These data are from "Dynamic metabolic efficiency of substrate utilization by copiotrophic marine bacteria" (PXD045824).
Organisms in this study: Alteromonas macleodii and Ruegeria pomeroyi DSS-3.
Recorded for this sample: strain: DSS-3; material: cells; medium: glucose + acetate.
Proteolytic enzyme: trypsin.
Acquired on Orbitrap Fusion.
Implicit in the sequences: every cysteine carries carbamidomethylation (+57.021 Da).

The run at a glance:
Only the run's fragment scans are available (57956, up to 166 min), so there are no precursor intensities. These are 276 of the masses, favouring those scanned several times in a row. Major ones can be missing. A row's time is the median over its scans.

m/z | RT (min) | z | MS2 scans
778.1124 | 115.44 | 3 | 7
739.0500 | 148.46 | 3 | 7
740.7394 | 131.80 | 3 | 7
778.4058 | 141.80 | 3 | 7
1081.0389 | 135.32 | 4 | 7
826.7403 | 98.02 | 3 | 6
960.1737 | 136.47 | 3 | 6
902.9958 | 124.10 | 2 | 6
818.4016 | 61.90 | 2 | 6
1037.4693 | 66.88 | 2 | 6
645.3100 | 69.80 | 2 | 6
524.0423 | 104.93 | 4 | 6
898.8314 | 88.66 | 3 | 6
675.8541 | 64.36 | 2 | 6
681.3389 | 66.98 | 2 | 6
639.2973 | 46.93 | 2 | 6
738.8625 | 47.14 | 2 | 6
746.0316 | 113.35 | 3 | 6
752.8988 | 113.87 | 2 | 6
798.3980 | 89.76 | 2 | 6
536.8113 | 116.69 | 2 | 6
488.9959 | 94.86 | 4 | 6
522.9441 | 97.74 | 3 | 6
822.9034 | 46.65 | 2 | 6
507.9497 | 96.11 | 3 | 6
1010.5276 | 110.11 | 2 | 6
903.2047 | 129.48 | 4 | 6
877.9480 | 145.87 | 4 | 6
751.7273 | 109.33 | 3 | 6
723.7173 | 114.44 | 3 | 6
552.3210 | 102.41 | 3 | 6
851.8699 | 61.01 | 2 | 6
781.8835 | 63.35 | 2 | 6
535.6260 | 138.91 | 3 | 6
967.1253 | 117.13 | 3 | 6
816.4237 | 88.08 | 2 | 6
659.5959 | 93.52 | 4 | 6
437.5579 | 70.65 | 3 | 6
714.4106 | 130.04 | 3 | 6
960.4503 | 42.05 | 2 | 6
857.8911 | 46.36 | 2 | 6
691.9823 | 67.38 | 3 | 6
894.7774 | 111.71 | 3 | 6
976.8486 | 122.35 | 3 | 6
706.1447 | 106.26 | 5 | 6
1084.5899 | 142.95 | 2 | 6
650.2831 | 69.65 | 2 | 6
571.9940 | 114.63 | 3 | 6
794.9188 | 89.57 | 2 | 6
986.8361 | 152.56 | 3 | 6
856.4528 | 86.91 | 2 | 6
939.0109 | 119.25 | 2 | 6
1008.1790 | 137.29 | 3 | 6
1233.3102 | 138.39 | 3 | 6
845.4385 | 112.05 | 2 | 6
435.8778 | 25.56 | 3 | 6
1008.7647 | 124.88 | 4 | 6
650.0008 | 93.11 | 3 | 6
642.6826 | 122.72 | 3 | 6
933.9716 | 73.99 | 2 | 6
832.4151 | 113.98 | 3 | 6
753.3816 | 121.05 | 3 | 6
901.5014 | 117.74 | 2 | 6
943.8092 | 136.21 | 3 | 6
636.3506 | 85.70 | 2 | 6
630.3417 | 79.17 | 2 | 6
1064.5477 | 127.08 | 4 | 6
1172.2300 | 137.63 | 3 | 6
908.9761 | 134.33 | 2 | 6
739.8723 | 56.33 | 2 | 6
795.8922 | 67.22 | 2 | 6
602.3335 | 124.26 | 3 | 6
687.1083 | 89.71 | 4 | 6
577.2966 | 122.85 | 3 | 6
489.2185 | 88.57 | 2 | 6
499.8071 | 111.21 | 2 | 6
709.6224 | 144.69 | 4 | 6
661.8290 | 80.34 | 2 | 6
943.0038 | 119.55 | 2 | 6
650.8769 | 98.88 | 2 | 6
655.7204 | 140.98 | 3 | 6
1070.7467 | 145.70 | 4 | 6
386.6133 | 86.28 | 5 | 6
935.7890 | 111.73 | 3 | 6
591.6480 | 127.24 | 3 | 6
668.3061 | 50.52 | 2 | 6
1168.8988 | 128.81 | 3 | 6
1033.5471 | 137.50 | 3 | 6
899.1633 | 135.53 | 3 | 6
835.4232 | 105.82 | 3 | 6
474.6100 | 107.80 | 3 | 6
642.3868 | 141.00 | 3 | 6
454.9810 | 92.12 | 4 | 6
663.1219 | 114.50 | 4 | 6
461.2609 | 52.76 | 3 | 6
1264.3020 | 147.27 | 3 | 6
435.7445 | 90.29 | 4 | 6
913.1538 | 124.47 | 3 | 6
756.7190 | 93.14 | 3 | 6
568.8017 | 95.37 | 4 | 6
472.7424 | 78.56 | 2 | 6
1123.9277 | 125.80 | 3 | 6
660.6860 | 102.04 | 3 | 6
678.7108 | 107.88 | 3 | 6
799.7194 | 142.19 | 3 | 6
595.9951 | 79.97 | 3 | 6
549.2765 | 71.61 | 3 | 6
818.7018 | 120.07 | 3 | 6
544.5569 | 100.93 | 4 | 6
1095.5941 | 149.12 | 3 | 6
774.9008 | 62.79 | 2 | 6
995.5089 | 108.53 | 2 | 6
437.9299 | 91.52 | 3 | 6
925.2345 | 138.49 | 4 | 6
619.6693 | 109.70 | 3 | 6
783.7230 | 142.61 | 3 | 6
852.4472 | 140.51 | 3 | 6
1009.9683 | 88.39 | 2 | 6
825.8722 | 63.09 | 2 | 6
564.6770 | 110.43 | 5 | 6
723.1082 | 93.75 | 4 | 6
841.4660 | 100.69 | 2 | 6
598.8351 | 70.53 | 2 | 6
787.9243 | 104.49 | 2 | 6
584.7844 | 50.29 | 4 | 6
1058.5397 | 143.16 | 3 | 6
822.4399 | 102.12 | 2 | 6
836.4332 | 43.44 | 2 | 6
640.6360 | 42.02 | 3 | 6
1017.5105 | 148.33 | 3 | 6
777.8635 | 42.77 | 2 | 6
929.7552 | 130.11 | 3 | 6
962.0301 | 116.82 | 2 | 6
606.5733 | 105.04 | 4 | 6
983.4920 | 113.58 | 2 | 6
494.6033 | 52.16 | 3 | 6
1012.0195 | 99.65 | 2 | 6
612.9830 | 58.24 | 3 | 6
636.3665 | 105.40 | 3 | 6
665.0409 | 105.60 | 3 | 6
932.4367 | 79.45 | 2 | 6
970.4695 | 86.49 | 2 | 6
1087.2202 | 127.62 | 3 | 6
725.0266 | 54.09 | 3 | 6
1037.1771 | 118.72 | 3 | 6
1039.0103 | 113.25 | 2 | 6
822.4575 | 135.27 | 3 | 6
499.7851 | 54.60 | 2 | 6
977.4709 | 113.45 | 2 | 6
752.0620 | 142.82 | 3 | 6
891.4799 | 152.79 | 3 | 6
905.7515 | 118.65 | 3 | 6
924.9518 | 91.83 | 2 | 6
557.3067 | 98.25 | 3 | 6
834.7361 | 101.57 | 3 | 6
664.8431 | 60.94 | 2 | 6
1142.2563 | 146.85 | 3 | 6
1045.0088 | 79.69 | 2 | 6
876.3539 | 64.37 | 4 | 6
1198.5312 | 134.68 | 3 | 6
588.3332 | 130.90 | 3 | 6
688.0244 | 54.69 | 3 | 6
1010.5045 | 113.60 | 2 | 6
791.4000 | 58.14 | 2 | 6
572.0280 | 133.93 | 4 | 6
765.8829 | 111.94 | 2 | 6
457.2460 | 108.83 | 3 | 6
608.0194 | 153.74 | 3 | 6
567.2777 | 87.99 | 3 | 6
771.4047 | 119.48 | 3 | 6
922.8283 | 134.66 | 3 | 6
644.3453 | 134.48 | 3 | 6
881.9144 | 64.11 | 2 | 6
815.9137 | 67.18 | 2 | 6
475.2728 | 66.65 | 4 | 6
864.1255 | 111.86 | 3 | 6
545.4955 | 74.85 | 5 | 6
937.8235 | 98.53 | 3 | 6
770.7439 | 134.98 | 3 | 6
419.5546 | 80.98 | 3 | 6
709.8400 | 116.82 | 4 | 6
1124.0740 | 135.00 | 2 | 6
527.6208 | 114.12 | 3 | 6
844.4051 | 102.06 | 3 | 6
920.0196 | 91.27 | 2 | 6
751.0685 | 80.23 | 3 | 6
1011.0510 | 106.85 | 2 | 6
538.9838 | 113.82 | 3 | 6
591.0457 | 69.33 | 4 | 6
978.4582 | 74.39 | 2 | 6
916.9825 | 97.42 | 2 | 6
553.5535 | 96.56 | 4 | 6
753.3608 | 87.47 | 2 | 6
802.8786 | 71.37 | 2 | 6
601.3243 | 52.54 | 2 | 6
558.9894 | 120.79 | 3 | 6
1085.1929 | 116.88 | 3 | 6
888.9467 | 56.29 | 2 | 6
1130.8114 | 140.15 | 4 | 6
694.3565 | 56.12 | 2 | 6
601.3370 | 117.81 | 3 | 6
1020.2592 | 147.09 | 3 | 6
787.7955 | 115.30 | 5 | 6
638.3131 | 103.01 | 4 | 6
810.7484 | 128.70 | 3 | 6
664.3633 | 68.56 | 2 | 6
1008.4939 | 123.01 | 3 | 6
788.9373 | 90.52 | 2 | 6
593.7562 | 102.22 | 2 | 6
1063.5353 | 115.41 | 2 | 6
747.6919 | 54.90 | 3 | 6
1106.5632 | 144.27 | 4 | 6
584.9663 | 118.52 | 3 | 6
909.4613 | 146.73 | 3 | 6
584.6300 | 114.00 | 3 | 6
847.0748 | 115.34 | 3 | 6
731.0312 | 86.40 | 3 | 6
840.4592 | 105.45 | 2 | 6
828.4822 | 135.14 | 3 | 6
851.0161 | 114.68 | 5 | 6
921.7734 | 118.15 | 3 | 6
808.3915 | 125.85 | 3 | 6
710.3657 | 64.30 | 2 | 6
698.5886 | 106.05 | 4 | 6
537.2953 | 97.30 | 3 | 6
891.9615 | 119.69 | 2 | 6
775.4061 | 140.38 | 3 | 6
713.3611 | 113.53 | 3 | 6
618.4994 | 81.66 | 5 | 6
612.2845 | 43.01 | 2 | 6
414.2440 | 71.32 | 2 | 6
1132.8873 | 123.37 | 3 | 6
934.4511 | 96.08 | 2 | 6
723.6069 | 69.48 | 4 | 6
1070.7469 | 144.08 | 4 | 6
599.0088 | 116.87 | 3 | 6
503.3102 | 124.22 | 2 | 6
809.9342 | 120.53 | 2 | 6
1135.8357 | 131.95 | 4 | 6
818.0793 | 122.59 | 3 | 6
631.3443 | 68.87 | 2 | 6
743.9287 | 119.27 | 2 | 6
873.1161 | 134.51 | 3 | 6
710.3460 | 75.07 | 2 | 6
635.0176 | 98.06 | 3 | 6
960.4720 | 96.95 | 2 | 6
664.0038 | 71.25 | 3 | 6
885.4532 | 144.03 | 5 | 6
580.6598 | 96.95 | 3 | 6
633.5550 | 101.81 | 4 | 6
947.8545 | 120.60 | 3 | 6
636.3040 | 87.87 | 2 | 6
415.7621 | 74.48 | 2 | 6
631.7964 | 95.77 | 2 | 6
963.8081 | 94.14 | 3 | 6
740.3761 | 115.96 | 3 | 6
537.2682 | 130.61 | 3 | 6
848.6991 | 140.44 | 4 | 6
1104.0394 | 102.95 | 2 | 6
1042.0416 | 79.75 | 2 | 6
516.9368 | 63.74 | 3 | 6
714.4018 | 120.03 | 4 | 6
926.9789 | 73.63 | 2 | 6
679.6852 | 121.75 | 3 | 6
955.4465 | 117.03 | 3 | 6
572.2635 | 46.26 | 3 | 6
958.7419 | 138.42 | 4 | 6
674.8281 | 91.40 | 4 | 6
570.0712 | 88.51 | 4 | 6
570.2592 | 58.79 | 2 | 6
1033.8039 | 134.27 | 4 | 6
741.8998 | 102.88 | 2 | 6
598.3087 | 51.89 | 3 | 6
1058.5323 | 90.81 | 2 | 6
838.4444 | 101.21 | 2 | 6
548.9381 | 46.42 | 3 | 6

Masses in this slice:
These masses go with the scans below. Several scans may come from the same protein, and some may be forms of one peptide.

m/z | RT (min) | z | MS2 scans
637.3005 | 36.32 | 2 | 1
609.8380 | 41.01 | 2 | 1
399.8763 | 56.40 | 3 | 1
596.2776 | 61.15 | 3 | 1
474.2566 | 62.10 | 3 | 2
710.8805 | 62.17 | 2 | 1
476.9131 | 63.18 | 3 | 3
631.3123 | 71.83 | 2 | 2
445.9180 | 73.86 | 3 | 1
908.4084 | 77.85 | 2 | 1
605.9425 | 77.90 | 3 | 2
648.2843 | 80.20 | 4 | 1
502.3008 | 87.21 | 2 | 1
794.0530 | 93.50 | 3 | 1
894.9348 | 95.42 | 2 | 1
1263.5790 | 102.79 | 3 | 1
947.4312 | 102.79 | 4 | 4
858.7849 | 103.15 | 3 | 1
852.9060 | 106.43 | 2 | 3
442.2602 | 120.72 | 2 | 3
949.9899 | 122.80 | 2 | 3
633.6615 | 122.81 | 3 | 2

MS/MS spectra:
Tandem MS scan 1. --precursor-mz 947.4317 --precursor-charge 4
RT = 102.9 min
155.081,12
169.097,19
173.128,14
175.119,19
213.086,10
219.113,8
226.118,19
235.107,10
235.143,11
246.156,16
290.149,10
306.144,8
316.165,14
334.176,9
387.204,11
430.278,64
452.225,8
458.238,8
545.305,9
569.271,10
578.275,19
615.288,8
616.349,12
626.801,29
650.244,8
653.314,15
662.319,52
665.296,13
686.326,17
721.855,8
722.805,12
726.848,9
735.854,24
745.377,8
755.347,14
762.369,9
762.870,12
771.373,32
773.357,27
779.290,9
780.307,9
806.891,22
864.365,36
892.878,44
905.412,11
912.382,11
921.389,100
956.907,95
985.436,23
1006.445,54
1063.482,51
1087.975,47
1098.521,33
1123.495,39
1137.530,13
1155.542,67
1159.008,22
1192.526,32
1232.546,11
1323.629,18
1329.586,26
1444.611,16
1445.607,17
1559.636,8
Top candidate: TVGGHYASPDLGPAFAAYVAGGPADDHEGTCEADAIAR, 99%
Source protein: Adenine deaminase (ade, Q5LM18)
Peak annotations: {"y(1) +R": 175.119, "y(2) +A": 246.156, "y(4) +AI": 430.278, "y(5) +D": 545.305, "y(7) +EA": 745.377, "y(8) +C": 905.412, "y(10) +GT": 1063.482, "y(11) +E": 1192.526, "y(12) +H": 1329.586, "y(12)++": 665.296, "y(13) +D": 1444.611, "y(13)++": 722.805, "y(14) +D": 1559.636, "y(16)++ +PA": 864.365, "y(17)++ +G": 892.878, "y(18)++ +G": 921.389, "y(19)++ +A": 956.907, "y(21)++ +YV": 1087.975, "y(22)++ +A": 1123.495, "y(23)++ +A": 1159.008, "y(24)++ +F": 1232.546, "b(5)": 452.225, "b(6) +Y": 615.288, "b(7) +A": 686.326, "b(8) +S": 773.357, "b(10) +PD": 985.436, "b(11) +L": 1098.521, "b(12) +G": 1155.542, "b(12)++": 578.275, "b(13)++ +P": 626.801, "b(14) +A": 1323.629, "b(14)++": 662.319, "b(15)++ +F": 735.854, "b(16)++ +A": 771.373, "b(17)++ +A": 806.891, "y(18)-H2O++": 912.382, "b(8)-H2O": 755.347, "b(12)-H2O": 1137.530, "b(12)-H2O++": 569.271, "b(14)-H2O++": 653.314, "b(15)-H2O++": 726.848, "b(16)-H2O++": 762.369, "a(2)": 173.128, "GP internal": 155.081, "PA internal": 169.097, "PD internal": 213.086, "AF internal": 219.113, "GPA internal": 226.118, "YA internal": 235.107, "AFA internal": 290.149, "AAY internal": 306.144, "PAF internal": 316.165, "AYV internal": 334.176, "PAFA internal": 387.204, "PAFAA internal": 458.238, "b(16)-H2O++ M+1": 762.870, "y(13) M+1": 1445.607}

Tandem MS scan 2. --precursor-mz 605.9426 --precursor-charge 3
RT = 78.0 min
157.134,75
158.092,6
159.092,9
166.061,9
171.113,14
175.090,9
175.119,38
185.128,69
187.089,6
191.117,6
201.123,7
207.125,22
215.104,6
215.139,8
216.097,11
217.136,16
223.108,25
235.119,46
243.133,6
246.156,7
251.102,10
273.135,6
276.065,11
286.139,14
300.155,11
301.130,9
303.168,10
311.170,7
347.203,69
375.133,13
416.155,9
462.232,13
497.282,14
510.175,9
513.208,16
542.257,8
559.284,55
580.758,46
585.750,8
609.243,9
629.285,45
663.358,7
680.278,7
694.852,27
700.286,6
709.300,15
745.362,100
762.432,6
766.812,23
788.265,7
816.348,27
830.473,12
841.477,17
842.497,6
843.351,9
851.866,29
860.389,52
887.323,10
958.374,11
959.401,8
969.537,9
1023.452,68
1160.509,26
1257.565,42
Top candidate: IAVDCPHYDWPDTAR, 99%
Source protein: Adenine deaminase (ade, Q5LM18)
Peak annotations: {"y(1) +R": 175.119, "y(2) +A": 246.156, "y(3) +T": 347.203, "y(4) +D": 462.232, "y(5) +P": 559.284, "y(6) +W": 745.362, "y(7) +D": 860.389, "y(8) +Y": 1023.452, "y(9) +H": 1160.509, "y(9)++": 580.758, "y(10) +P": 1257.565, "y(10)++": 629.285, "y(11)++ +C": 709.300, "y(12)++ +D": 766.812, "y(13)++ +V": 816.348, "y(14)++ +A": 851.866, "b(2) +IA": 185.128, "y(1)-NH3": 158.092, "y(4)-NH3++": 223.108, "y(5)-NH3": 542.257, "a(2)": 157.134, "AV internal": 171.113, "PH-CO internal": 207.125, "VD internal": 215.104, "PH internal": 235.119, "HY-CO internal": 273.135, "DC internal": 276.065, "AVD internal": 286.139, "HY internal": 301.130, "VDC internal": 375.133, "HYD internal": 416.155, "DCPH internal": 510.175, "PHYD internal": 513.208, "immonium W": 159.092}

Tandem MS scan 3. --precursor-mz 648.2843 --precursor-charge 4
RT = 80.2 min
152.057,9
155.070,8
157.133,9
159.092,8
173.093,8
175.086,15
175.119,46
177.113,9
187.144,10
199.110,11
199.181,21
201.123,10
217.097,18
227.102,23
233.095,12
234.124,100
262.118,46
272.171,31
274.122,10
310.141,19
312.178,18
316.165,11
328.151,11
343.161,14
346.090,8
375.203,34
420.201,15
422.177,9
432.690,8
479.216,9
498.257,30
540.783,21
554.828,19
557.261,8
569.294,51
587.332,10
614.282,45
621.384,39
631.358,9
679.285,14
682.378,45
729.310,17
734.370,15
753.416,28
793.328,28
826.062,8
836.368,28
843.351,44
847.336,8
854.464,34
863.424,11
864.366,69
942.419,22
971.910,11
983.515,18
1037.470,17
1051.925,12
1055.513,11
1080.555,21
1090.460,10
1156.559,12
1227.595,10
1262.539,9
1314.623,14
Top candidate: NFILCTDDCHSATLVNDGHMNR, 99%
Source protein: Adenine deaminase (ade, Q5LM18)
Peak annotations: {"y(1) +R": 175.119, "y(3) +MN": 420.201, "y(4) +H": 557.261, "y(5) +G": 614.282, "y(6) +D": 729.310, "y(7) +N": 843.351, "y(7)++": 422.177, "y(8) +V": 942.419, "y(9) +L": 1055.513, "y(10) +T": 1156.559, "y(11) +A": 1227.595, "y(12) +S": 1314.623, "y(17)++": 971.910, "y(18)++ +C": 1051.925, "b(2) +NF": 262.118, "b(3) +I": 375.203, "a(2)": 234.124}

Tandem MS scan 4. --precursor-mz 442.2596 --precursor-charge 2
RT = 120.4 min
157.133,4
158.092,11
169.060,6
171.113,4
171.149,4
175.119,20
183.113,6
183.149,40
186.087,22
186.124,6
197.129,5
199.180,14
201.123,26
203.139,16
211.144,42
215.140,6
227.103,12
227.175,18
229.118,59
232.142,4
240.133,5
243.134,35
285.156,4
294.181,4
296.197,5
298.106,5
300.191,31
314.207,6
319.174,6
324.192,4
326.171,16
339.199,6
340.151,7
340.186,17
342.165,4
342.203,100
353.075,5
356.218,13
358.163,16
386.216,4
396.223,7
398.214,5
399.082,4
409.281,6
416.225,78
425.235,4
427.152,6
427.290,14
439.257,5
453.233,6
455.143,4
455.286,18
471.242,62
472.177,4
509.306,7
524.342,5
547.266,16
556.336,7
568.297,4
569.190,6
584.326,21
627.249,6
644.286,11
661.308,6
Top candidate: IDLLEPLA, 98%
Source protein: Adenine deaminase (ade, Q5LM18)
Peak annotations: {"y(2) +LA": 203.139, "y(3) +P": 300.191, "b(2) +ID": 229.118, "b(3) +L": 342.203, "b(4) +L": 455.286, "b(5) +E": 584.326, "b(3)-H2O": 324.192, "a(2)": 201.123, "a(3)": 314.207, "a(4)": 427.290, "a(5)": 556.336, "LEP internal": 340.186, "LLE internal": 356.218, "DLLE internal": 471.242}

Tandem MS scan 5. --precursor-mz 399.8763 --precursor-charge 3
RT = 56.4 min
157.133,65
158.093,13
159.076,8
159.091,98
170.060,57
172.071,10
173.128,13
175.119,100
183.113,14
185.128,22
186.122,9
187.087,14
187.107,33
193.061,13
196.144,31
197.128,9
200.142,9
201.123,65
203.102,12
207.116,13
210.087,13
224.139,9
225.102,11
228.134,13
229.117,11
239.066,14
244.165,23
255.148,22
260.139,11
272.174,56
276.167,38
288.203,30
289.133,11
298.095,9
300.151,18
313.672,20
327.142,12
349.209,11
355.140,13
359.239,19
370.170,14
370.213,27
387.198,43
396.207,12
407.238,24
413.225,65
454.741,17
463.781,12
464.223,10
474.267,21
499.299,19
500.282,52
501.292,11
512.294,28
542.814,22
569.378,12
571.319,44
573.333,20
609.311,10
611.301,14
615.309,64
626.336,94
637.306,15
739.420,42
Top candidate: NGTWINVHTR, 99%
Source protein: Adenine deaminase (ade, Q5LM18)
Peak annotations: {"y(1) +R": 175.119, "y(2) +T": 276.167, "y(3) +H": 413.225, "y(3)++": 207.116, "y(4) +V": 512.294, "y(5) +N": 626.336, "y(5)++": 313.672, "y(6) +I": 739.420, "y(6)++": 370.213, "b(2) +NG": 172.071, "y(1)-NH3": 158.093, "y(5)-NH3": 609.311, "y(7)-NH3++": 454.741, "immonium W": 159.091}

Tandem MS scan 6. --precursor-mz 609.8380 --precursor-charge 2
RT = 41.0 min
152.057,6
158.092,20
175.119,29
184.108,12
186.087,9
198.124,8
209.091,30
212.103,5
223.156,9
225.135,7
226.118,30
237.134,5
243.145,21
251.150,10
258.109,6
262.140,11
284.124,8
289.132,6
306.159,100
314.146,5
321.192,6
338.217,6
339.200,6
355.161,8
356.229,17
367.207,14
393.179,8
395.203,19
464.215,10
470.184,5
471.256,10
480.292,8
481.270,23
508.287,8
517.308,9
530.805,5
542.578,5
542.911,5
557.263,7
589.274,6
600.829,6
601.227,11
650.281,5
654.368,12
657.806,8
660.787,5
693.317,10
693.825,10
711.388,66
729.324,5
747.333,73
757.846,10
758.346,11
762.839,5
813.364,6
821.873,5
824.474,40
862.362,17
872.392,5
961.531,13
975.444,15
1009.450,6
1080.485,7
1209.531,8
Top candidate: GTVHLGHALSAR, 99%
Source protein: Adenine deaminase (ade, Q5LM18)
Peak annotations: {"y(1) +R": 175.119, "y(5)": 517.308, "y(6) +H": 654.368, "y(7) +G": 711.388, "y(8) +L": 824.474, "y(9) +H": 961.531, "y(9)++": 481.270, "y(10)++ +V": 530.805, "b(4)": 395.203, "b(5) +L": 508.287, "y(1)-NH3": 158.092, "a(4)": 367.207, "a(5)": 480.292, "precursor-H2O++": 600.829}
Likely co-fragmented peptide: NKIDPGEAMDK (2+), giving b(2) 243.145, y(2) 262.140, b(3) 356.229, y(3) 393.179, y(4) 464.215, b(4) 471.256, y(6) 650.281, y(7) 747.333, y(8) 862.362, y(9) 975.444

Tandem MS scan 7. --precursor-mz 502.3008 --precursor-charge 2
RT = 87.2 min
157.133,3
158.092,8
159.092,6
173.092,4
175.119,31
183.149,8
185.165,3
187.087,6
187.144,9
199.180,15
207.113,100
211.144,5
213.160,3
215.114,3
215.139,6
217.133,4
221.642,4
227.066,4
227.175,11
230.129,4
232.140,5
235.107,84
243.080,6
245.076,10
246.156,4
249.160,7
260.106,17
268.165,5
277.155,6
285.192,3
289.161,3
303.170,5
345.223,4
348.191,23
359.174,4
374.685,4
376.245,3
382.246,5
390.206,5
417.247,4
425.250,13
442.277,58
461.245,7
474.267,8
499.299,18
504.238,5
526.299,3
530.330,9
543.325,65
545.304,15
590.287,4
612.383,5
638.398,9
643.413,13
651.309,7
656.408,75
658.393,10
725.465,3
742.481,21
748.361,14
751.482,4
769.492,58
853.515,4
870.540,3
Top candidate: AYLLTPLGR, 99%
Source protein: Metal-dependent carboxypeptidase (SPO2053, Q5LRS2)
Peak annotations: {"y(1) +R": 175.119, "y(2) +G": 232.140, "y(3) +L": 345.223, "y(4) +P": 442.277, "y(4)++": 221.642, "y(5) +T": 543.325, "y(6) +L": 656.408, "y(7) +L": 769.492, "b(2) +AY": 235.107, "b(3) +L": 348.191, "y(1)-NH3": 158.092, "y(2)-NH3": 215.114, "y(4)-NH3": 425.250, "y(5)-NH3": 526.299, "y(6)-H2O": 638.398, "y(7)-H2O": 751.482, "y(7)-H2O++": 376.245, "a(2)": 207.113, "PL-CO internal": 183.149, "LT-CO internal": 187.144, "LL-CO internal": 199.180, "PL internal": 211.144, "LT internal": 215.139, "LL internal": 227.175, "YL-CO internal": 249.160, "PLG internal": 268.165, "YL internal": 277.155}
Likely co-fragmented peptide: MQVILLER (2+), giving b(2) 260.106, b(3) 359.174, y(3) 417.247, y(4) 530.330, y(5) 643.413, y(6) 742.481, y(7) 870.540

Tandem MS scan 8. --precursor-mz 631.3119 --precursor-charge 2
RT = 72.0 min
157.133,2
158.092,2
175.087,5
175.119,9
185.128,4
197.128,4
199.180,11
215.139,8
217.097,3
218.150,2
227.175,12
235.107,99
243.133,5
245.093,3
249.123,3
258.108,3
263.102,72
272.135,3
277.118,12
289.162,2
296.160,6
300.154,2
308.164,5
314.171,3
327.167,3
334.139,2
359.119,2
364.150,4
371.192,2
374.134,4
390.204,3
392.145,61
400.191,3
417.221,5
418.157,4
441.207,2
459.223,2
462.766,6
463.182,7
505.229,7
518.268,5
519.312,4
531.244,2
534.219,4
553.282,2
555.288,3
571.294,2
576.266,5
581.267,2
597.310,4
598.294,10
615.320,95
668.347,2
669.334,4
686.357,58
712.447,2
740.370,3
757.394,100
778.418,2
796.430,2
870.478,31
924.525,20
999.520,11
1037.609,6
Top candidate: DFEIAAPTGANR, 99%
Source protein: Adenine deaminase (ade, Q5LM18)
Peak annotations: {"y(1) +R": 175.119, "y(2) +N": 289.162, "y(4) +GA": 417.221, "y(5) +T": 518.268, "y(6) +P": 615.320, "y(6)++": 308.164, "y(7) +A": 686.357, "y(8) +A": 757.394, "y(9) +I": 870.478, "y(10) +E": 999.520, "b(2) +DF": 263.102, "b(3) +E": 392.145, "b(4) +I": 505.229, "b(5) +A": 576.266, "y(1)-NH3": 158.092, "y(2)-NH3": 272.135, "y(4)-NH3": 400.191, "y(6)-H2O": 597.310, "y(6)-NH3": 598.294, "y(7)-H2O": 668.347, "y(7)-NH3": 669.334, "y(8)-NH3": 740.370, "b(2)-H2O": 245.093, "b(3)-H2O": 374.134, "a(2)": 235.107, "a(3)": 364.150, "IA-CO internal": 157.133, "IA internal": 185.128, "EI-CO internal": 215.139, "EI internal": 243.133, "FE-CO internal": 249.123, "FE internal": 277.118, "EIA-H2O internal": 296.160, "EIA internal": 314.171, "APTG internal": 327.167, "FEI internal": 390.204, "PTGAN internal": 441.207}

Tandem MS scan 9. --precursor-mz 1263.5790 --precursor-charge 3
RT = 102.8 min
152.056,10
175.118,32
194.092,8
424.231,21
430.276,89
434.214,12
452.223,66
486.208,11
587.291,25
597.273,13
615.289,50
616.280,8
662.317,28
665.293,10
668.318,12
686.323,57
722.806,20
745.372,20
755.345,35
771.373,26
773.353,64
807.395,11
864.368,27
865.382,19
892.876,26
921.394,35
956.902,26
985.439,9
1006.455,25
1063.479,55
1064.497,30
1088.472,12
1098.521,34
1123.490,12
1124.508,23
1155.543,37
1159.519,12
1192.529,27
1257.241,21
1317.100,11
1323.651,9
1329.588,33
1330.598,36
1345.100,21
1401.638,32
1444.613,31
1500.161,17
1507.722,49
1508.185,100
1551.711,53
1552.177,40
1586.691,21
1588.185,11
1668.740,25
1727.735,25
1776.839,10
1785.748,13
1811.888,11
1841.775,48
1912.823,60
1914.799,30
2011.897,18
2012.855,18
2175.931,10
Top candidate: TVGGHYASPDLGPAFAAYVAGGPADDHEGTCEADAIAR picked at isotope +2, 99%
Source protein: Adenine deaminase (ade, Q5LM18)
Peak annotations: {"y(1) +R": 175.118, "y(4) +AIA": 430.276, "y(7) +EAD": 745.372, "y(9) +TC": 1006.455, "y(10) +G": 1063.479, "y(11) +E": 1192.529, "y(12) +H": 1329.588, "y(12)++": 665.293, "y(13) +D": 1444.613, "y(13)++": 722.806, "y(16) +PAD": 1727.735, "y(16)++": 864.368, "y(17)++ +G": 892.876, "y(18) +G": 1841.775, "y(18)++": 921.394, "y(19) +A": 1912.823, "y(19)++": 956.902, "y(20) +V": 2011.897, "y(22)++ +AY": 1123.490, "y(27)++": 1345.100, "y(28)++ +L": 1401.638, "y(32)++": 1586.691, "b(5)": 452.223, "b(6) +Y": 615.289, "b(7) +A": 686.323, "b(8) +S": 773.353, "b(10) +PD": 985.439, "b(11) +L": 1098.521, "b(12) +G": 1155.543, "b(14) +PA": 1323.651, "b(14)++": 662.317, "b(16)++ +FA": 771.373, "b(5)-H2O": 434.214, "b(6)-H2O": 597.273, "b(7)-H2O": 668.318, "b(8)-H2O": 755.345, "a(5)": 424.231, "a(6)": 587.291, "precursor-NH3+++": 1257.241, "y(12) M+1": 1330.598}

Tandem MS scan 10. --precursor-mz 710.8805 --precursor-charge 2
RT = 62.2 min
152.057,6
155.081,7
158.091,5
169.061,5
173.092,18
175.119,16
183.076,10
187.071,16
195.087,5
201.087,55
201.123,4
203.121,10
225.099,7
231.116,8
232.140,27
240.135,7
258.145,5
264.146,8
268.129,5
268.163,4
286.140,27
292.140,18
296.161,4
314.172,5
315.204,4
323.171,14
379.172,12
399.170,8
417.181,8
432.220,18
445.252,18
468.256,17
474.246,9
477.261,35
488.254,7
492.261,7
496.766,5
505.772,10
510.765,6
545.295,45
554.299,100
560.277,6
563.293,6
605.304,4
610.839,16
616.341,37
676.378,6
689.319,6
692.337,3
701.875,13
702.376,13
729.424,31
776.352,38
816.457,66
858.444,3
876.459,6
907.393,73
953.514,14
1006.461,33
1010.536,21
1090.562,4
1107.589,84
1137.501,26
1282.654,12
Top candidate: EALPGHSIAIAEGR, 99%
Source protein: Adenine deaminase (ade, Q5LM18)
Peak annotations: {"y(1) +R": 175.119, "y(2) +G": 232.140, "y(4) +AE": 432.220, "y(6) +AI": 616.341, "y(7) +I": 729.424, "y(8) +S": 816.457, "y(9) +H": 953.514, "y(9)++": 477.261, "y(10) +G": 1010.536, "y(10)++": 505.772, "y(11) +P": 1107.589, "y(11)++": 554.299, "y(12)++ +L": 610.839, "b(2) +EA": 201.087, "b(3) +L": 314.172, "b(6) +PGH": 605.304, "b(7) +S": 692.337, "b(9) +IA": 876.459, "y(1)-NH3": 158.091, "y(9)-H2O++": 468.256, "y(10)-H2O++": 496.766, "y(11)-NH3": 1090.562, "b(2)-H2O": 183.076, "b(3)-H2O": 296.161, "b(9)-H2O": 858.444, "a(2)": 173.092, "precursor-H2O++": 701.875, "PG internal": 155.081, "GH internal": 195.087, "SI internal": 201.123, "HS internal": 225.099, "LPG internal": 268.163, "PGH internal": 292.140, "PGHS internal": 379.172, "PGHSIA internal": 563.293, "precursor-H2O++ M+1": 702.376}
Likely co-fragmented peptide: EGVMVMSEDQAAR (2+), giving b(2) 187.071, b(3) 286.140, b(4) 417.181, y(4) 445.252, y(5) 560.277, y(6) 689.319, y(7) 776.352, y(8) 907.393, y(9) 1006.461, y(10) 1137.501

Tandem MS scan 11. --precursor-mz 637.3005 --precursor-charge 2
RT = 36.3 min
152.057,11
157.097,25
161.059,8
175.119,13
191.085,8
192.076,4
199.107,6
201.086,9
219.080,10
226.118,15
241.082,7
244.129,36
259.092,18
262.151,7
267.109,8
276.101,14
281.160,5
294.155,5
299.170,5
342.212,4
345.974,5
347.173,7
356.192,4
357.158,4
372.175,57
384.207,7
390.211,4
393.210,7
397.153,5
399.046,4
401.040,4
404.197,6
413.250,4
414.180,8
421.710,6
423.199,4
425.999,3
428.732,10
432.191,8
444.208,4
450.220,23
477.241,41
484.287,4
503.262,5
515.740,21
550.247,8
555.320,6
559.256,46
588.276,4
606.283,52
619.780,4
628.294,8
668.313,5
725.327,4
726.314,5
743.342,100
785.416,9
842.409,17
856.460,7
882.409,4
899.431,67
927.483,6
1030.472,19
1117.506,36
Top candidate: GVSMGVHESQSR, 99%
Source protein: Metal-dependent carboxypeptidase (SPO2053, Q5LRS2)
Peak annotations: {"y(1) +R": 175.119, "y(2) +S": 262.151, "y(3) +Q": 390.211, "y(4) +S": 477.241, "y(5) +E": 606.283, "y(6) +H": 743.342, "y(6)++": 372.175, "y(7) +V": 842.409, "y(7)++": 421.710, "y(8) +G": 899.431, "y(8)++": 450.220, "y(9) +M": 1030.472, "y(9)++": 515.740, "y(10) +S": 1117.506, "y(10)++": 559.256, "b(2) +GV": 157.097, "b(3) +S": 244.129, "b(5) +MG": 432.191, "b(7) +VH": 668.313, "b(11)++": 550.247, "y(5)-H2O": 588.276, "y(6)-H2O": 725.327, "y(6)-NH3": 726.314, "y(8)-NH3": 882.409, "b(3)-H2O": 226.118, "b(4)-H2O": 357.158, "b(5)-H2O": 414.180, "a(5)": 404.197, "precursor-H2O++": 628.294, "SM-CO internal": 191.085, "SM internal": 219.080, "HE internal": 267.109, "SMG internal": 276.101, "GVH internal": 294.155, "GVHE internal": 423.199}

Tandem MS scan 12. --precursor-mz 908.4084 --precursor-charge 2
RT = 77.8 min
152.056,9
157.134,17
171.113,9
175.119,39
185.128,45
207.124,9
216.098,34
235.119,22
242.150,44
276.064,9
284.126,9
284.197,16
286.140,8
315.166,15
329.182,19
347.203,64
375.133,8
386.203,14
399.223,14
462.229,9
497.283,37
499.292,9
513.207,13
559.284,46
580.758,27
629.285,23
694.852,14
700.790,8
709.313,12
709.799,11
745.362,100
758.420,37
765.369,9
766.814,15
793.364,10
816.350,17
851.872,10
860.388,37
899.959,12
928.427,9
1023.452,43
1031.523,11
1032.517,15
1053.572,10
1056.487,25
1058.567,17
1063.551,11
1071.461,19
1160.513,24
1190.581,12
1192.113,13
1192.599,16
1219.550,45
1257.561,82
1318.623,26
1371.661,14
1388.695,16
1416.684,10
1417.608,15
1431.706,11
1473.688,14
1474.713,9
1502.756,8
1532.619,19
The same neutral mass as scan 2, at another charge and at about the same time. Shared peaks include scan 2's y(8), y(9), y(9)++, y(10), y(10)++, y(12)++, y(13)++ and y(14)++.
Top candidate: IAVDCPHYDWPDTAR, 99%
Source protein: Adenine deaminase (ade, Q5LM18)
Peak annotations: {"y(1) +R": 175.119, "y(3) +TA": 347.203, "y(4) +D": 462.229, "y(5) +P": 559.284, "y(6) +W": 745.362, "y(7) +D": 860.388, "y(8) +Y": 1023.452, "y(9) +H": 1160.513, "y(9)++": 580.758, "y(10) +P": 1257.561, "y(10)++": 629.285, "y(12) +DC": 1532.619, "y(12)++": 766.814, "y(13)++ +V": 816.350, "y(14)++ +A": 851.872, "b(2) +IA": 185.128, "b(3) +V": 284.197, "b(4) +D": 399.223, "b(7) +CPH": 793.364, "b(9) +YD": 1071.461, "y(11)-NH3++": 700.790, "a(2)": 157.134, "a(7)": 765.369, "AV internal": 171.113, "PH-CO internal": 207.124, "PH internal": 235.119, "DC internal": 276.064, "AVD internal": 286.140, "VDC internal": 375.133, "PHYD internal": 513.207}

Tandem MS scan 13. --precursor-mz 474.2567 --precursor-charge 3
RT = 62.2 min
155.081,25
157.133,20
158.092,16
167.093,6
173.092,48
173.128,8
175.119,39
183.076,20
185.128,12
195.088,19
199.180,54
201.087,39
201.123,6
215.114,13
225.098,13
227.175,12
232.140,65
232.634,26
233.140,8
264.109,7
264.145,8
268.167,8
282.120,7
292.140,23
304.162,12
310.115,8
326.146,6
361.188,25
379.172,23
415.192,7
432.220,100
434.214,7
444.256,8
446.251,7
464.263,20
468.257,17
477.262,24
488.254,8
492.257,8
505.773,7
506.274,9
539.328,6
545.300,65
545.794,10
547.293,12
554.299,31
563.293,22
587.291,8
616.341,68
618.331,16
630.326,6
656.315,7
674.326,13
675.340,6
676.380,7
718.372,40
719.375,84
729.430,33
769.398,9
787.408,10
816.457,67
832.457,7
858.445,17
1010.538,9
The same neutral mass as scan 10, at another charge and at about the same time. The peaks in common include that scan's y(4), y(6), y(7), y(8), y(9)++, y(10), y(10)++ and y(11)++.
Top candidate: EALPGHSIAIAEGR, 99%
Source protein: Adenine deaminase (ade, Q5LM18)
Peak annotations: {"y(1) +R": 175.119, "y(2) +G": 232.140, "y(4) +AE": 432.220, "y(5) +I": 545.300, "y(6) +A": 616.341, "y(7) +I": 729.430, "y(8) +S": 816.457, "y(9)++ +H": 477.262, "y(10) +G": 1010.538, "y(10)++": 505.773, "y(11)++ +P": 554.299, "b(2) +EA": 201.087, "y(1)-NH3": 158.092, "y(2)-NH3": 215.114, "y(4)-NH3": 415.192, "b(2)-H2O": 183.076, "b(6)-H2O": 587.291, "b(7)-H2O": 674.326, "b(8)-H2O": 787.408, "b(9)-H2O": 858.445, "a(2)": 173.092, "precursor-H2O+++": 468.257, "PG internal": 155.081, "AL-CO internal": 157.133, "GH-CO internal": 167.093, "SI-CO internal": 173.128, "AL internal": 185.128, "GH internal": 195.088, "SI internal": 201.123, "HS internal": 225.098, "GHS-H2O internal": 264.109, "LPG internal": 268.167, "GHS internal": 282.120, "PGH internal": 292.140, "PGHS internal": 379.172, "PGHSI internal": 492.257, "PGHSIA internal": 563.293, "y(10)++ M+1": 506.274}

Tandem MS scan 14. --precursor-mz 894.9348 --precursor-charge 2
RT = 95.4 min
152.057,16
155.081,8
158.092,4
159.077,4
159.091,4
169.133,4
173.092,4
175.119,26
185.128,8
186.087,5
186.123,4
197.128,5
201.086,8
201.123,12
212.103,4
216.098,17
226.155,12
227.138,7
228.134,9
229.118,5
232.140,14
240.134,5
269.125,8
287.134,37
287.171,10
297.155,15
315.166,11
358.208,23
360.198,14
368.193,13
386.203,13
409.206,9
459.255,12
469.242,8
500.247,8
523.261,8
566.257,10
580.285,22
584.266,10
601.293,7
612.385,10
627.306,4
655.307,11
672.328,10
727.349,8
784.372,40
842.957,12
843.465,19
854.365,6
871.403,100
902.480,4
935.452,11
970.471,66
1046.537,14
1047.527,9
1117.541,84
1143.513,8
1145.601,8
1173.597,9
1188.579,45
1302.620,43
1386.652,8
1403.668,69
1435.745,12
Top candidate: ATGGVTNAFVSGFGYQGR, 99%
Source protein: Adenine deaminase (ade, Q5LM18)
Peak annotations: {"y(1) +R": 175.119, "y(2) +G": 232.140, "y(3) +Q": 360.198, "y(4) +Y": 523.261, "y(5) +G": 580.285, "y(6) +F": 727.349, "y(7) +G": 784.372, "y(8) +S": 871.403, "y(9) +V": 970.471, "y(10) +F": 1117.541, "y(11) +A": 1188.579, "y(12) +N": 1302.620, "y(13) +T": 1403.668, "b(2) +AT": 173.092, "b(4) +GG": 287.134, "b(5) +V": 386.203, "b(7) +TN": 601.293, "b(8) +A": 672.328, "y(1)-NH3": 158.092, "y(13)-NH3": 1386.652, "b(2)-H2O": 155.081, "b(3)-H2O": 212.103, "b(4)-H2O": 269.125, "b(5)-H2O": 368.193, "b(6)-H2O": 469.242, "b(7)-NH3": 584.266, "b(8)-NH3": 655.307, "a(5)": 358.208, "TG internal": 159.077, "NA internal": 186.087, "VT internal": 201.123, "TN internal": 216.098, "VTN-H2O internal": 297.155, "VTN internal": 315.166}

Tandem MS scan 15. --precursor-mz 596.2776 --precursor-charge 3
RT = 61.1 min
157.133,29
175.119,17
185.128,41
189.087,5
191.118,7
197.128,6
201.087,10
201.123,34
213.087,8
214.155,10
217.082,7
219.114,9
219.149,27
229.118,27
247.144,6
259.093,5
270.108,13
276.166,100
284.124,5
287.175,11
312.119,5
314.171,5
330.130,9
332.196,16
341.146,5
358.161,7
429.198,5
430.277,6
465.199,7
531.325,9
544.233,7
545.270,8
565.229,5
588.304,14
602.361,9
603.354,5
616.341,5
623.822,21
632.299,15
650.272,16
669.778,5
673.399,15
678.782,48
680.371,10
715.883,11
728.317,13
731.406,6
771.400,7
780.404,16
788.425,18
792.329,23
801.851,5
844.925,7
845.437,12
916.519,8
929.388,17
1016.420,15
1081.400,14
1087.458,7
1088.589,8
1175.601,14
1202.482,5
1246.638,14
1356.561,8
Top candidate: IAFVGPDASHCSGPDTR, 99%
Source protein: Adenine deaminase (ade, Q5LM18)
Peak annotations: {"y(1) +R": 175.119, "y(2) +T": 276.166, "y(5) +GPD": 545.270, "y(6) +S": 632.299, "y(7) +C": 792.329, "y(8) +H": 929.388, "y(8)++": 465.199, "y(9) +S": 1016.420, "y(10) +A": 1087.458, "y(10)++": 544.233, "y(11) +D": 1202.482, "y(12)++ +P": 650.272, "y(13) +G": 1356.561, "y(13)++": 678.782, "y(14)++ +V": 728.317, "y(15)++ +F": 801.851, "b(2) +IA": 185.128, "b(3) +F": 332.196, "b(8)": 771.400, "y(13)-H2O++": 669.778, "a(2)": 157.133, "DT-CO internal": 189.087, "AF-CO internal": 191.118, "PD internal": 213.087, "DT internal": 217.082, "AF internal": 219.114, "FV-CO internal": 219.149, "FV internal": 247.144, "GPD internal": 270.108, "PDA internal": 284.124, "GPDA internal": 341.146}

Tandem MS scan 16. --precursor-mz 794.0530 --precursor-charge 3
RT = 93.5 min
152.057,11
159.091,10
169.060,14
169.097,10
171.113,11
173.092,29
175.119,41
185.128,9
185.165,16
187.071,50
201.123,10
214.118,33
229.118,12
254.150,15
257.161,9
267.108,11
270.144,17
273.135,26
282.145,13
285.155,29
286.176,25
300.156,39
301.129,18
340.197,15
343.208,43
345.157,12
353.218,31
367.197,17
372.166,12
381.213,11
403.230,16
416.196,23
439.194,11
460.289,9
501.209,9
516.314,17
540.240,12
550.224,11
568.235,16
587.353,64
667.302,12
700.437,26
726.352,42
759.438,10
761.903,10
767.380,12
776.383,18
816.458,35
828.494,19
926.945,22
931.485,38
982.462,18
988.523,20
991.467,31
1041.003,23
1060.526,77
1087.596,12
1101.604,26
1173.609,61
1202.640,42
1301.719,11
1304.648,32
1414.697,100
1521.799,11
Top candidate: EGLVETAEHPDDVCQIALVER, 99%
Source protein: Adenine deaminase (ade, Q5LM18)
Peak annotations: {"y(1) +R": 175.119, "y(3) +VE": 403.230, "y(4) +L": 516.314, "y(5) +A": 587.353, "y(6) +I": 700.437, "y(7) +Q": 828.494, "y(8) +C": 988.523, "y(9) +V": 1087.596, "y(12) +PDD": 1414.697, "y(13)++ +H": 776.383, "y(16)++ +TAE": 926.945, "y(17)++ +E": 991.467, "y(18)++ +V": 1041.003, "b(2) +EG": 187.071, "b(3) +L": 300.156, "y(13)-H2O++": 767.380, "y(17)-H2O++": 982.462, "b(2)-H2O": 169.060, "b(3)-H2O": 282.145, "b(4)-H2O": 381.213, "GL internal": 171.113, "TA internal": 173.092, "IA internal": 185.128, "VE-CO internal": 201.123, "VE internal": 229.118, "EH internal": 267.108, "TAEH internal": 439.194}
Likely co-fragmented peptide: AAAAMIEDGGLETALR (2+), giving b(3) 214.118, b(4) 285.155, b(5) 416.196, y(4) 460.289, y(7) 759.438, y(8) 816.458, y(9) 931.485, y(10) 1060.526, y(11) 1173.609, y(12) 1304.648

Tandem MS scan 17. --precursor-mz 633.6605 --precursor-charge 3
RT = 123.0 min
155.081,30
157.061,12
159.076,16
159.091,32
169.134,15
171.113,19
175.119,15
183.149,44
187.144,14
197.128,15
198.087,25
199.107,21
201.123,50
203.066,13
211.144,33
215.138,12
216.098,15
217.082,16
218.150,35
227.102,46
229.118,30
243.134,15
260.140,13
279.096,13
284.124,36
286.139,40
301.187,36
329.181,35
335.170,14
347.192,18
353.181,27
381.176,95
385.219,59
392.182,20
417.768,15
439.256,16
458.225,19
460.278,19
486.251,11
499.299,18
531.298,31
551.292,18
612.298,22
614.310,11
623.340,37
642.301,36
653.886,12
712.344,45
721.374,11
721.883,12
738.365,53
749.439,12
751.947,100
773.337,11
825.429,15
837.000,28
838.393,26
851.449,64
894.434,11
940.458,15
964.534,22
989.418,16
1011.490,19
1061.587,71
Top candidate: ASGIEPGPEPLLDYLEAK, 99%
Source protein: Metal-dependent carboxypeptidase (SPO2053, Q5LRS2)
Peak annotations: {"y(2) +AK": 218.150, "y(3) +E": 347.192, "y(4) +L": 460.278, "y(5) +Y": 623.340, "y(6) +D": 738.365, "y(7) +L": 851.449, "y(8) +L": 964.534, "y(9) +P": 1061.587, "y(9)++": 531.298, "b(2) +AS": 159.076, "b(3) +G": 216.098, "b(4) +I": 329.181, "b(5) +E": 458.225, "b(7) +PG": 612.298, "b(9) +PE": 838.393, "y(2)-NH3": 201.123, "b(3)-H2O": 198.087, "a(4)": 301.187, "EPG internal": 284.124, "EPGP internal": 381.176, "LDY internal": 392.182, "PLLD internal": 439.256}

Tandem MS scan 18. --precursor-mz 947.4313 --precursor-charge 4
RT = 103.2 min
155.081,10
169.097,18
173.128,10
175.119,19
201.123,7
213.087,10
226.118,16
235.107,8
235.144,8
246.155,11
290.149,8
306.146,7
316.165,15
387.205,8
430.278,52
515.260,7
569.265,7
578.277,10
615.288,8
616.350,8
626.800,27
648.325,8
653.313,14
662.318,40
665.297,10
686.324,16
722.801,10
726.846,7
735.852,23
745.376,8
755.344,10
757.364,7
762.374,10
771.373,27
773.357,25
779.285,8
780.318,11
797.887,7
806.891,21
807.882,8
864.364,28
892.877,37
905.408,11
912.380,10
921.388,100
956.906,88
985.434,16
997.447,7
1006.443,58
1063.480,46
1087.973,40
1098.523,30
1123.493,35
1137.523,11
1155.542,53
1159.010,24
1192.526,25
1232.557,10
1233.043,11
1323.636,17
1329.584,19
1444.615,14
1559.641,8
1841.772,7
Same precursor as scan 1 and at about the same time. The peaks in common include scan 1's y(16)++, y(17)++, y(18)++, y(19)++, y(21)++, y(22)++, y(23)++ and y(24)++.
Top candidate: TVGGHYASPDLGPAFAAYVAGGPADDHEGTCEADAIAR, 99%
Source protein: Adenine deaminase (ade, Q5LM18)
Peak annotations: {"y(1) +R": 175.119, "y(2) +A": 246.155, "y(4) +AI": 430.278, "y(7) +EAD": 745.376, "y(8) +C": 905.408, "y(10) +GT": 1063.480, "y(11) +E": 1192.526, "y(12) +H": 1329.584, "y(12)++": 665.297, "y(13) +D": 1444.615, "y(13)++": 722.801, "y(14) +D": 1559.641, "y(14)++": 780.318, "y(16)++ +PA": 864.364, "y(17)++ +G": 892.877, "y(18) +G": 1841.772, "y(18)++": 921.388, "y(19)++ +A": 956.906, "y(21)++ +YV": 1087.973, "y(22)++ +A": 1123.493, "y(23)++ +A": 1159.010, "y(24)++ +F": 1232.557, "b(2) +TV": 201.123, "b(6)": 615.288, "b(7) +A": 686.324, "b(8) +S": 773.357, "b(10) +PD": 985.434, "b(11) +L": 1098.523, "b(12) +G": 1155.542, "b(12)++": 578.277, "b(13)++ +P": 626.800, "b(14) +A": 1323.636, "b(14)++": 662.318, "b(15)++ +F": 735.852, "b(16)++ +A": 771.373, "b(17)++ +A": 806.891, "y(18)-H2O++": 912.380, "y(20)-H2O++": 997.447, "b(8)-H2O": 755.344, "b(12)-H2O": 1137.523, "b(12)-H2O++": 569.265, "b(14)-H2O++": 653.313, "b(15)-H2O++": 726.846, "b(16)-H2O++": 762.374, "b(17)-H2O++": 797.887, "a(2)": 173.128, "GP internal": 155.081, "PA internal": 169.097, "PD internal": 213.087, "GPA internal": 226.118, "YA internal": 235.107, "AFA internal": 290.149, "AAY internal": 306.146, "PAF internal": 316.165, "PAFA internal": 387.205}

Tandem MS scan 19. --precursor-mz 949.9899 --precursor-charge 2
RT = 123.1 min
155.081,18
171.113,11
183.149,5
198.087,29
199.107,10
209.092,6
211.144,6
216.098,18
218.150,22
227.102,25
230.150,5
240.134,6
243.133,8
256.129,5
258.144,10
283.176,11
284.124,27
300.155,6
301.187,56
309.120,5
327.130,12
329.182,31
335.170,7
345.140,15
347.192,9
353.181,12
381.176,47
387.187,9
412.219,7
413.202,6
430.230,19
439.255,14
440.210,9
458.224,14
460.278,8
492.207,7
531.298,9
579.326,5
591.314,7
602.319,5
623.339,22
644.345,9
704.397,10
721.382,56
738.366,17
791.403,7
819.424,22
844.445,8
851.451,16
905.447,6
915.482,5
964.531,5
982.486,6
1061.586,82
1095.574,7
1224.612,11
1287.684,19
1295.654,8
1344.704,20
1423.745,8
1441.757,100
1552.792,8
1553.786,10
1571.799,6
Same neutral mass as scan 17, in a different charge state and at about the same time. The peaks in common include scan 17's y(3), y(4), y(5), y(6), y(7), y(8), y(9) and y(9)++.
Top candidate: ASGIEPGPEPLLDYLEAK, 99%
Source protein: Metal-dependent carboxypeptidase (SPO2053, Q5LRS2)
Peak annotations: {"y(2) +AK": 218.150, "y(3) +E": 347.192, "y(4) +L": 460.278, "y(5) +Y": 623.339, "y(6) +D": 738.366, "y(7) +L": 851.451, "y(8) +L": 964.531, "y(9) +P": 1061.586, "y(9)++": 531.298, "y(11) +PE": 1287.684, "y(11)++": 644.345, "y(12) +G": 1344.704, "y(13) +P": 1441.757, "y(13)++": 721.382, "b(3) +ASG": 216.098, "b(4) +I": 329.182, "b(5) +E": 458.224, "b(15)": 1552.792, "y(13)-H2O": 1423.745, "y(14)-NH3": 1553.786, "b(3)-H2O": 198.087, "b(5)-H2O": 440.210, "a(4)": 301.187, "a(5)": 430.230, "PG internal": 155.081, "GI internal": 171.113, "PL-CO internal": 183.149, "EP-CO internal": 199.107, "EP-H2O internal": 209.092, "PL internal": 211.144, "EP internal": 227.102, "SGI-H2O internal": 240.134, "IE internal": 243.133, "SGI internal": 258.144, "EPG internal": 284.124, "GIE internal": 300.155, "EPGP internal": 381.176, "SGIE internal": 387.187, "PLLD internal": 439.255, "PGPEPL internal": 591.314, "PLLDY internal": 602.319}

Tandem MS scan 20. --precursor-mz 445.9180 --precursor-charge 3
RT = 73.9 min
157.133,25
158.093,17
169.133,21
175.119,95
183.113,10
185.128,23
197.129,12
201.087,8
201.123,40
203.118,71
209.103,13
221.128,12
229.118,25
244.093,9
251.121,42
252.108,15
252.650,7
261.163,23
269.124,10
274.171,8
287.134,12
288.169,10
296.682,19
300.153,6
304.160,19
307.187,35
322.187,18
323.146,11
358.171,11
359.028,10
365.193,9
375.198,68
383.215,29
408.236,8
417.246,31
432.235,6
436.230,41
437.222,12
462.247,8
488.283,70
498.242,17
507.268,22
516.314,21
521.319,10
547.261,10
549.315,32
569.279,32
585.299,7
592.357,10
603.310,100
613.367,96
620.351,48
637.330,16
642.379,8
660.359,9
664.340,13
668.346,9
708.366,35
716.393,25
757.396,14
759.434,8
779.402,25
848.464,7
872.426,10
Top candidate: LAHNLAIDLAER, 99%
Source protein: Transcriptional regulator, Crp/Fnr family (SPOA0206, Q5LL23)
Peak annotations: {"y(1) +R": 175.119, "y(2) +E": 304.160, "y(3) +A": 375.198, "y(4) +L": 488.283, "y(5) +D": 603.310, "y(6) +I": 716.393, "b(2) +LA": 185.128, "b(3) +H": 322.187, "b(4) +N": 436.230, "b(5) +L": 549.315, "b(6) +A": 620.351, "b(8) +ID": 848.464, "y(1)-NH3": 158.093, "y(2)-NH3": 287.134, "y(3)-NH3": 358.171, "y(5)-H2O": 585.299, "a(2)": 157.133, "a(4)": 408.236, "a(5)": 521.319, "a(6)": 592.357, "AE internal": 201.087, "ID-CO internal": 201.123, "AH internal": 209.103, "ID internal": 229.118, "HN internal": 252.108, "AID internal": 300.153, "AHN internal": 323.146, "HNL internal": 365.193}

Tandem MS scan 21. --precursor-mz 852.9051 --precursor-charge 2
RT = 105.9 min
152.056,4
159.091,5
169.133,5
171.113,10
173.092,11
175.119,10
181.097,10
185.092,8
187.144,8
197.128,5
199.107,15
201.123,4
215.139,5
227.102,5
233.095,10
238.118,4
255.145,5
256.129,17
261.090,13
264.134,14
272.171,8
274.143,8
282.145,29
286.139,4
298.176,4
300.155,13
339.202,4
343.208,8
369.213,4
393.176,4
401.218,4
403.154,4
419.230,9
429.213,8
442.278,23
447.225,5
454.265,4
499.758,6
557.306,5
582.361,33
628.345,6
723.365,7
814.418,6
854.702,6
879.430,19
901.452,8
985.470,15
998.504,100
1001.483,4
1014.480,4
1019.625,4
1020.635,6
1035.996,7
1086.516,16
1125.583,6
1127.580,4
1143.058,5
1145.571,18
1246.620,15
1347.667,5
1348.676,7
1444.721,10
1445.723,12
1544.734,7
Top candidate: MEPTTFPSWADVAPR, 99%
Source protein: Adenine deaminase (ade, Q5LM18)
Peak annotations: {"y(1) +R": 175.119, "y(2) +P": 272.171, "y(3) +A": 343.208, "y(4) +V": 442.278, "y(5) +D": 557.306, "y(6) +A": 628.345, "y(7) +W": 814.418, "y(8) +S": 901.452, "y(9) +P": 998.504, "y(9)++": 499.758, "y(10) +F": 1145.571, "y(11) +T": 1246.620, "y(12) +T": 1347.667, "y(13) +P": 1444.721, "b(2) +ME": 261.090, "y(2)-NH3": 255.145, "a(2)": 233.095, "VA internal": 171.113, "PT-H2O internal": 181.097, "PS internal": 185.092, "PT internal": 199.107, "EP internal": 227.102, "PTT-H2O internal": 282.145, "ADV internal": 286.139, "PTT internal": 300.155, "PTTF internal": 447.225, "immonium W": 159.091, "y(12) M+1": 1348.676, "y(13) M+1": 1445.723}

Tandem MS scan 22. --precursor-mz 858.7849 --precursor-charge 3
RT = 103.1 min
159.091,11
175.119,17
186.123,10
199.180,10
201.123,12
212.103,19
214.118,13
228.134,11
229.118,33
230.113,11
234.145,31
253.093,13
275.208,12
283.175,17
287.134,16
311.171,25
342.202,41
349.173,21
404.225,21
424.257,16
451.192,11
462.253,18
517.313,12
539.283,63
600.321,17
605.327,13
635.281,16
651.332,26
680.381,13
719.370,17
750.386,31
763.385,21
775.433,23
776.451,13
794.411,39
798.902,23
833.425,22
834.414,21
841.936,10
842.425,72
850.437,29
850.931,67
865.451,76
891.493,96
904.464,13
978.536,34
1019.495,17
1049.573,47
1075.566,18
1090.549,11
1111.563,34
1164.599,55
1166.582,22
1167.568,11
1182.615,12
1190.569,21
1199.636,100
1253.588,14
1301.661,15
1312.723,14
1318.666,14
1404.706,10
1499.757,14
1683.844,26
Top candidate: (pyro)-QLKPGGVLDPSPTHDAIANYIGATR, 99%
Source protein: Transcriptional regulator, Crp/Fnr family (SPOA0206, Q5LL23)
Peak annotations: {"y(1) +R": 175.119, "y(4) +GAT": 404.225, "y(5) +I": 517.313, "y(7) +NY": 794.411, "y(8) +A": 865.451, "y(9) +I": 978.536, "y(10) +A": 1049.573, "y(11) +D": 1164.599, "y(12) +H": 1301.661, "y(12)++": 651.332, "y(14) +PT": 1499.757, "y(14)++": 750.386, "y(16) +PS": 1683.844, "y(16)++": 842.425, "y(22)++": 1111.563, "b(9)": 891.493, "b(15)++": 763.385, "b(16)++ +A": 798.902, "y(16)-H2O++": 833.425, "LD-CO internal": 201.123, "PGG internal": 212.103, "GGV internal": 214.118, "LD internal": 229.118, "GAT internal": 230.113, "HD internal": 253.093, "KPG internal": 283.175, "PGGV internal": 311.171, "PGGVL internal": 424.257, "PTHD internal": 451.192, "PGGVLD internal": 539.283, "PSPTHD internal": 635.281}
Likely co-fragmented peptide: QSALKDQLDAWIDSK (2+), giving y(2) 234.145, b(3) 287.134, y(3) 349.173, y(4) 462.253, y(6) 719.370, y(10) 1190.569, y(11) 1318.666

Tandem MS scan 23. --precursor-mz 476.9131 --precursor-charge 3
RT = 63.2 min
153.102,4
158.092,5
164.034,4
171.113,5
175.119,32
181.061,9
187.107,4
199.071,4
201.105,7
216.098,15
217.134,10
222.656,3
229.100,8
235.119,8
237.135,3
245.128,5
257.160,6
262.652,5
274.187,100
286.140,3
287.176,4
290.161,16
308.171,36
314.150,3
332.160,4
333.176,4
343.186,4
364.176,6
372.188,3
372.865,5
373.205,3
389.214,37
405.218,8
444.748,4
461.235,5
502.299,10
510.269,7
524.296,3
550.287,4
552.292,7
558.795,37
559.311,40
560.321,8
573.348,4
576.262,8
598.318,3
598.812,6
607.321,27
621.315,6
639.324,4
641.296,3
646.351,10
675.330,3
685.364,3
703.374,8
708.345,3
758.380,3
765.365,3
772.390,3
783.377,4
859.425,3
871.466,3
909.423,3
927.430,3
Top candidate: AVHPFSSGSGLDVR, 99%
Source protein: Metal-dependent carboxypeptidase (SPO2053, Q5LRS2)
Peak annotations: {"y(1) +R": 175.119, "y(2) +V": 274.187, "y(3) +D": 389.214, "y(4) +L": 502.299, "y(6) +SG": 646.351, "y(7) +G": 703.374, "b(2) +AV": 171.113, "b(3) +H": 308.171, "b(5) +PF": 552.292, "b(6) +S": 639.324, "b(8) +SG": 783.377, "b(10) +SG": 927.430, "y(1)-NH3": 158.092, "y(2)-NH3": 257.160, "y(3)-NH3": 372.188, "y(7)-H2O": 685.364, "y(7)-H2O++": 343.186, "y(8)-H2O": 772.390, "y(9)-H2O": 859.425, "b(2)-H2O": 153.102, "b(3)-H2O": 290.161, "b(6)-H2O": 621.315, "b(7)-H2O": 708.345, "b(8)-H2O": 765.365, "b(10)-H2O": 909.423, "a(5)": 524.296, "PF-CO internal": 217.134, "HP internal": 235.119, "VH internal": 237.135, "PF internal": 245.128, "GLD internal": 286.140, "PFS-H2O internal": 314.150, "PFS internal": 332.160}
Likely co-fragmented peptide: KISITKDETTIVDGAGEK (4+), giving y(3) 333.176, y(5) 461.235, y(6) 576.262, y(7) 675.330

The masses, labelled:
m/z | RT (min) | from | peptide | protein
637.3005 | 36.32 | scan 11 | GVSMGVHESQSR | Metal-dependent carboxypeptidase (Q5LRS2)
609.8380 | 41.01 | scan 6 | GTVHLGHALSAR | ade
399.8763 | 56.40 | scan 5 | NGTWINVHTR | ade
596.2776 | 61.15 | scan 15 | IAFVGPDASHCSGPDTR | ade
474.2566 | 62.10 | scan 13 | EALPGHSIAIAEGR | ade
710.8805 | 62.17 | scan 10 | EALPGHSIAIAEGR | ade
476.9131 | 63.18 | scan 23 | AVHPFSSGSGLDVR | Metal-dependent carboxypeptidase (Q5LRS2)
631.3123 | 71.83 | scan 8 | DFEIAAPTGANR | ade
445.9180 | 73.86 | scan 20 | LAHNLAIDLAER | Transcriptional regulator, Crp/Fnr family (Q5LL23)
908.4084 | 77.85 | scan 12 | IAVDCPHYDWPDTAR | ade
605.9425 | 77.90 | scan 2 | IAVDCPHYDWPDTAR | ade
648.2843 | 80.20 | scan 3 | NFILCTDDCHSATLVNDGHMNR | ade
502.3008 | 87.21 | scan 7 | AYLLTPLGR | Metal-dependent carboxypeptidase (Q5LRS2)
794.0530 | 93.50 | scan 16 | EGLVETAEHPDDVCQIALVER | ade
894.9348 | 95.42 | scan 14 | ATGGVTNAFVSGFGYQGR | ade
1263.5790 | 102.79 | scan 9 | TVGGHYASPDLGPAFAAYVAGGPADDHEGTCEADAIAR picked at isotope +2 | ade
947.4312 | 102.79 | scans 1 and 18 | TVGGHYASPDLGPAFAAYVAGGPADDHEGTCEADAIAR | ade
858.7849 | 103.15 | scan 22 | (pyro)-QLKPGGVLDPSPTHDAIANYIGATR | Transcriptional regulator, Crp/Fnr family (Q5LL23)
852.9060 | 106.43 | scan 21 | MEPTTFPSWADVAPR | ade
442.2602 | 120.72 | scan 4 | IDLLEPLA | ade
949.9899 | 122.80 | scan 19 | ASGIEPGPEPLLDYLEAK | Metal-dependent carboxypeptidase (Q5LRS2)
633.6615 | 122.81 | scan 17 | ASGIEPGPEPLLDYLEAK | Metal-dependent carboxypeptidase (Q5LRS2)

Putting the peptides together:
- Scans 1, 2, 3, 4, 5, 6, 8, 9, 10, 12, 13, 14, 15, 16, 18 and 21: 12 peptides of Adenine deaminase (ade, Q5LM18). These scans cover residues 1-15, 32-72, 211-248, 282-303, 374-412, 438-458, 461-478 and 596-603 of its 603 residues.
- Scans 7, 11, 17, 19 and 23: 4 peptides of Metal-dependent carboxypeptidase (SPO2053, Q5LRS2). These scans cover residues 222-235, 268-288 and 465-482 of its 489 residues.
- Scans 20 and 22: 2 peptides of Transcriptional regulator, Crp/Fnr family (SPOA0206, Q5LL23). These scans cover residues 130-141 and 174-198 of its 233 residues.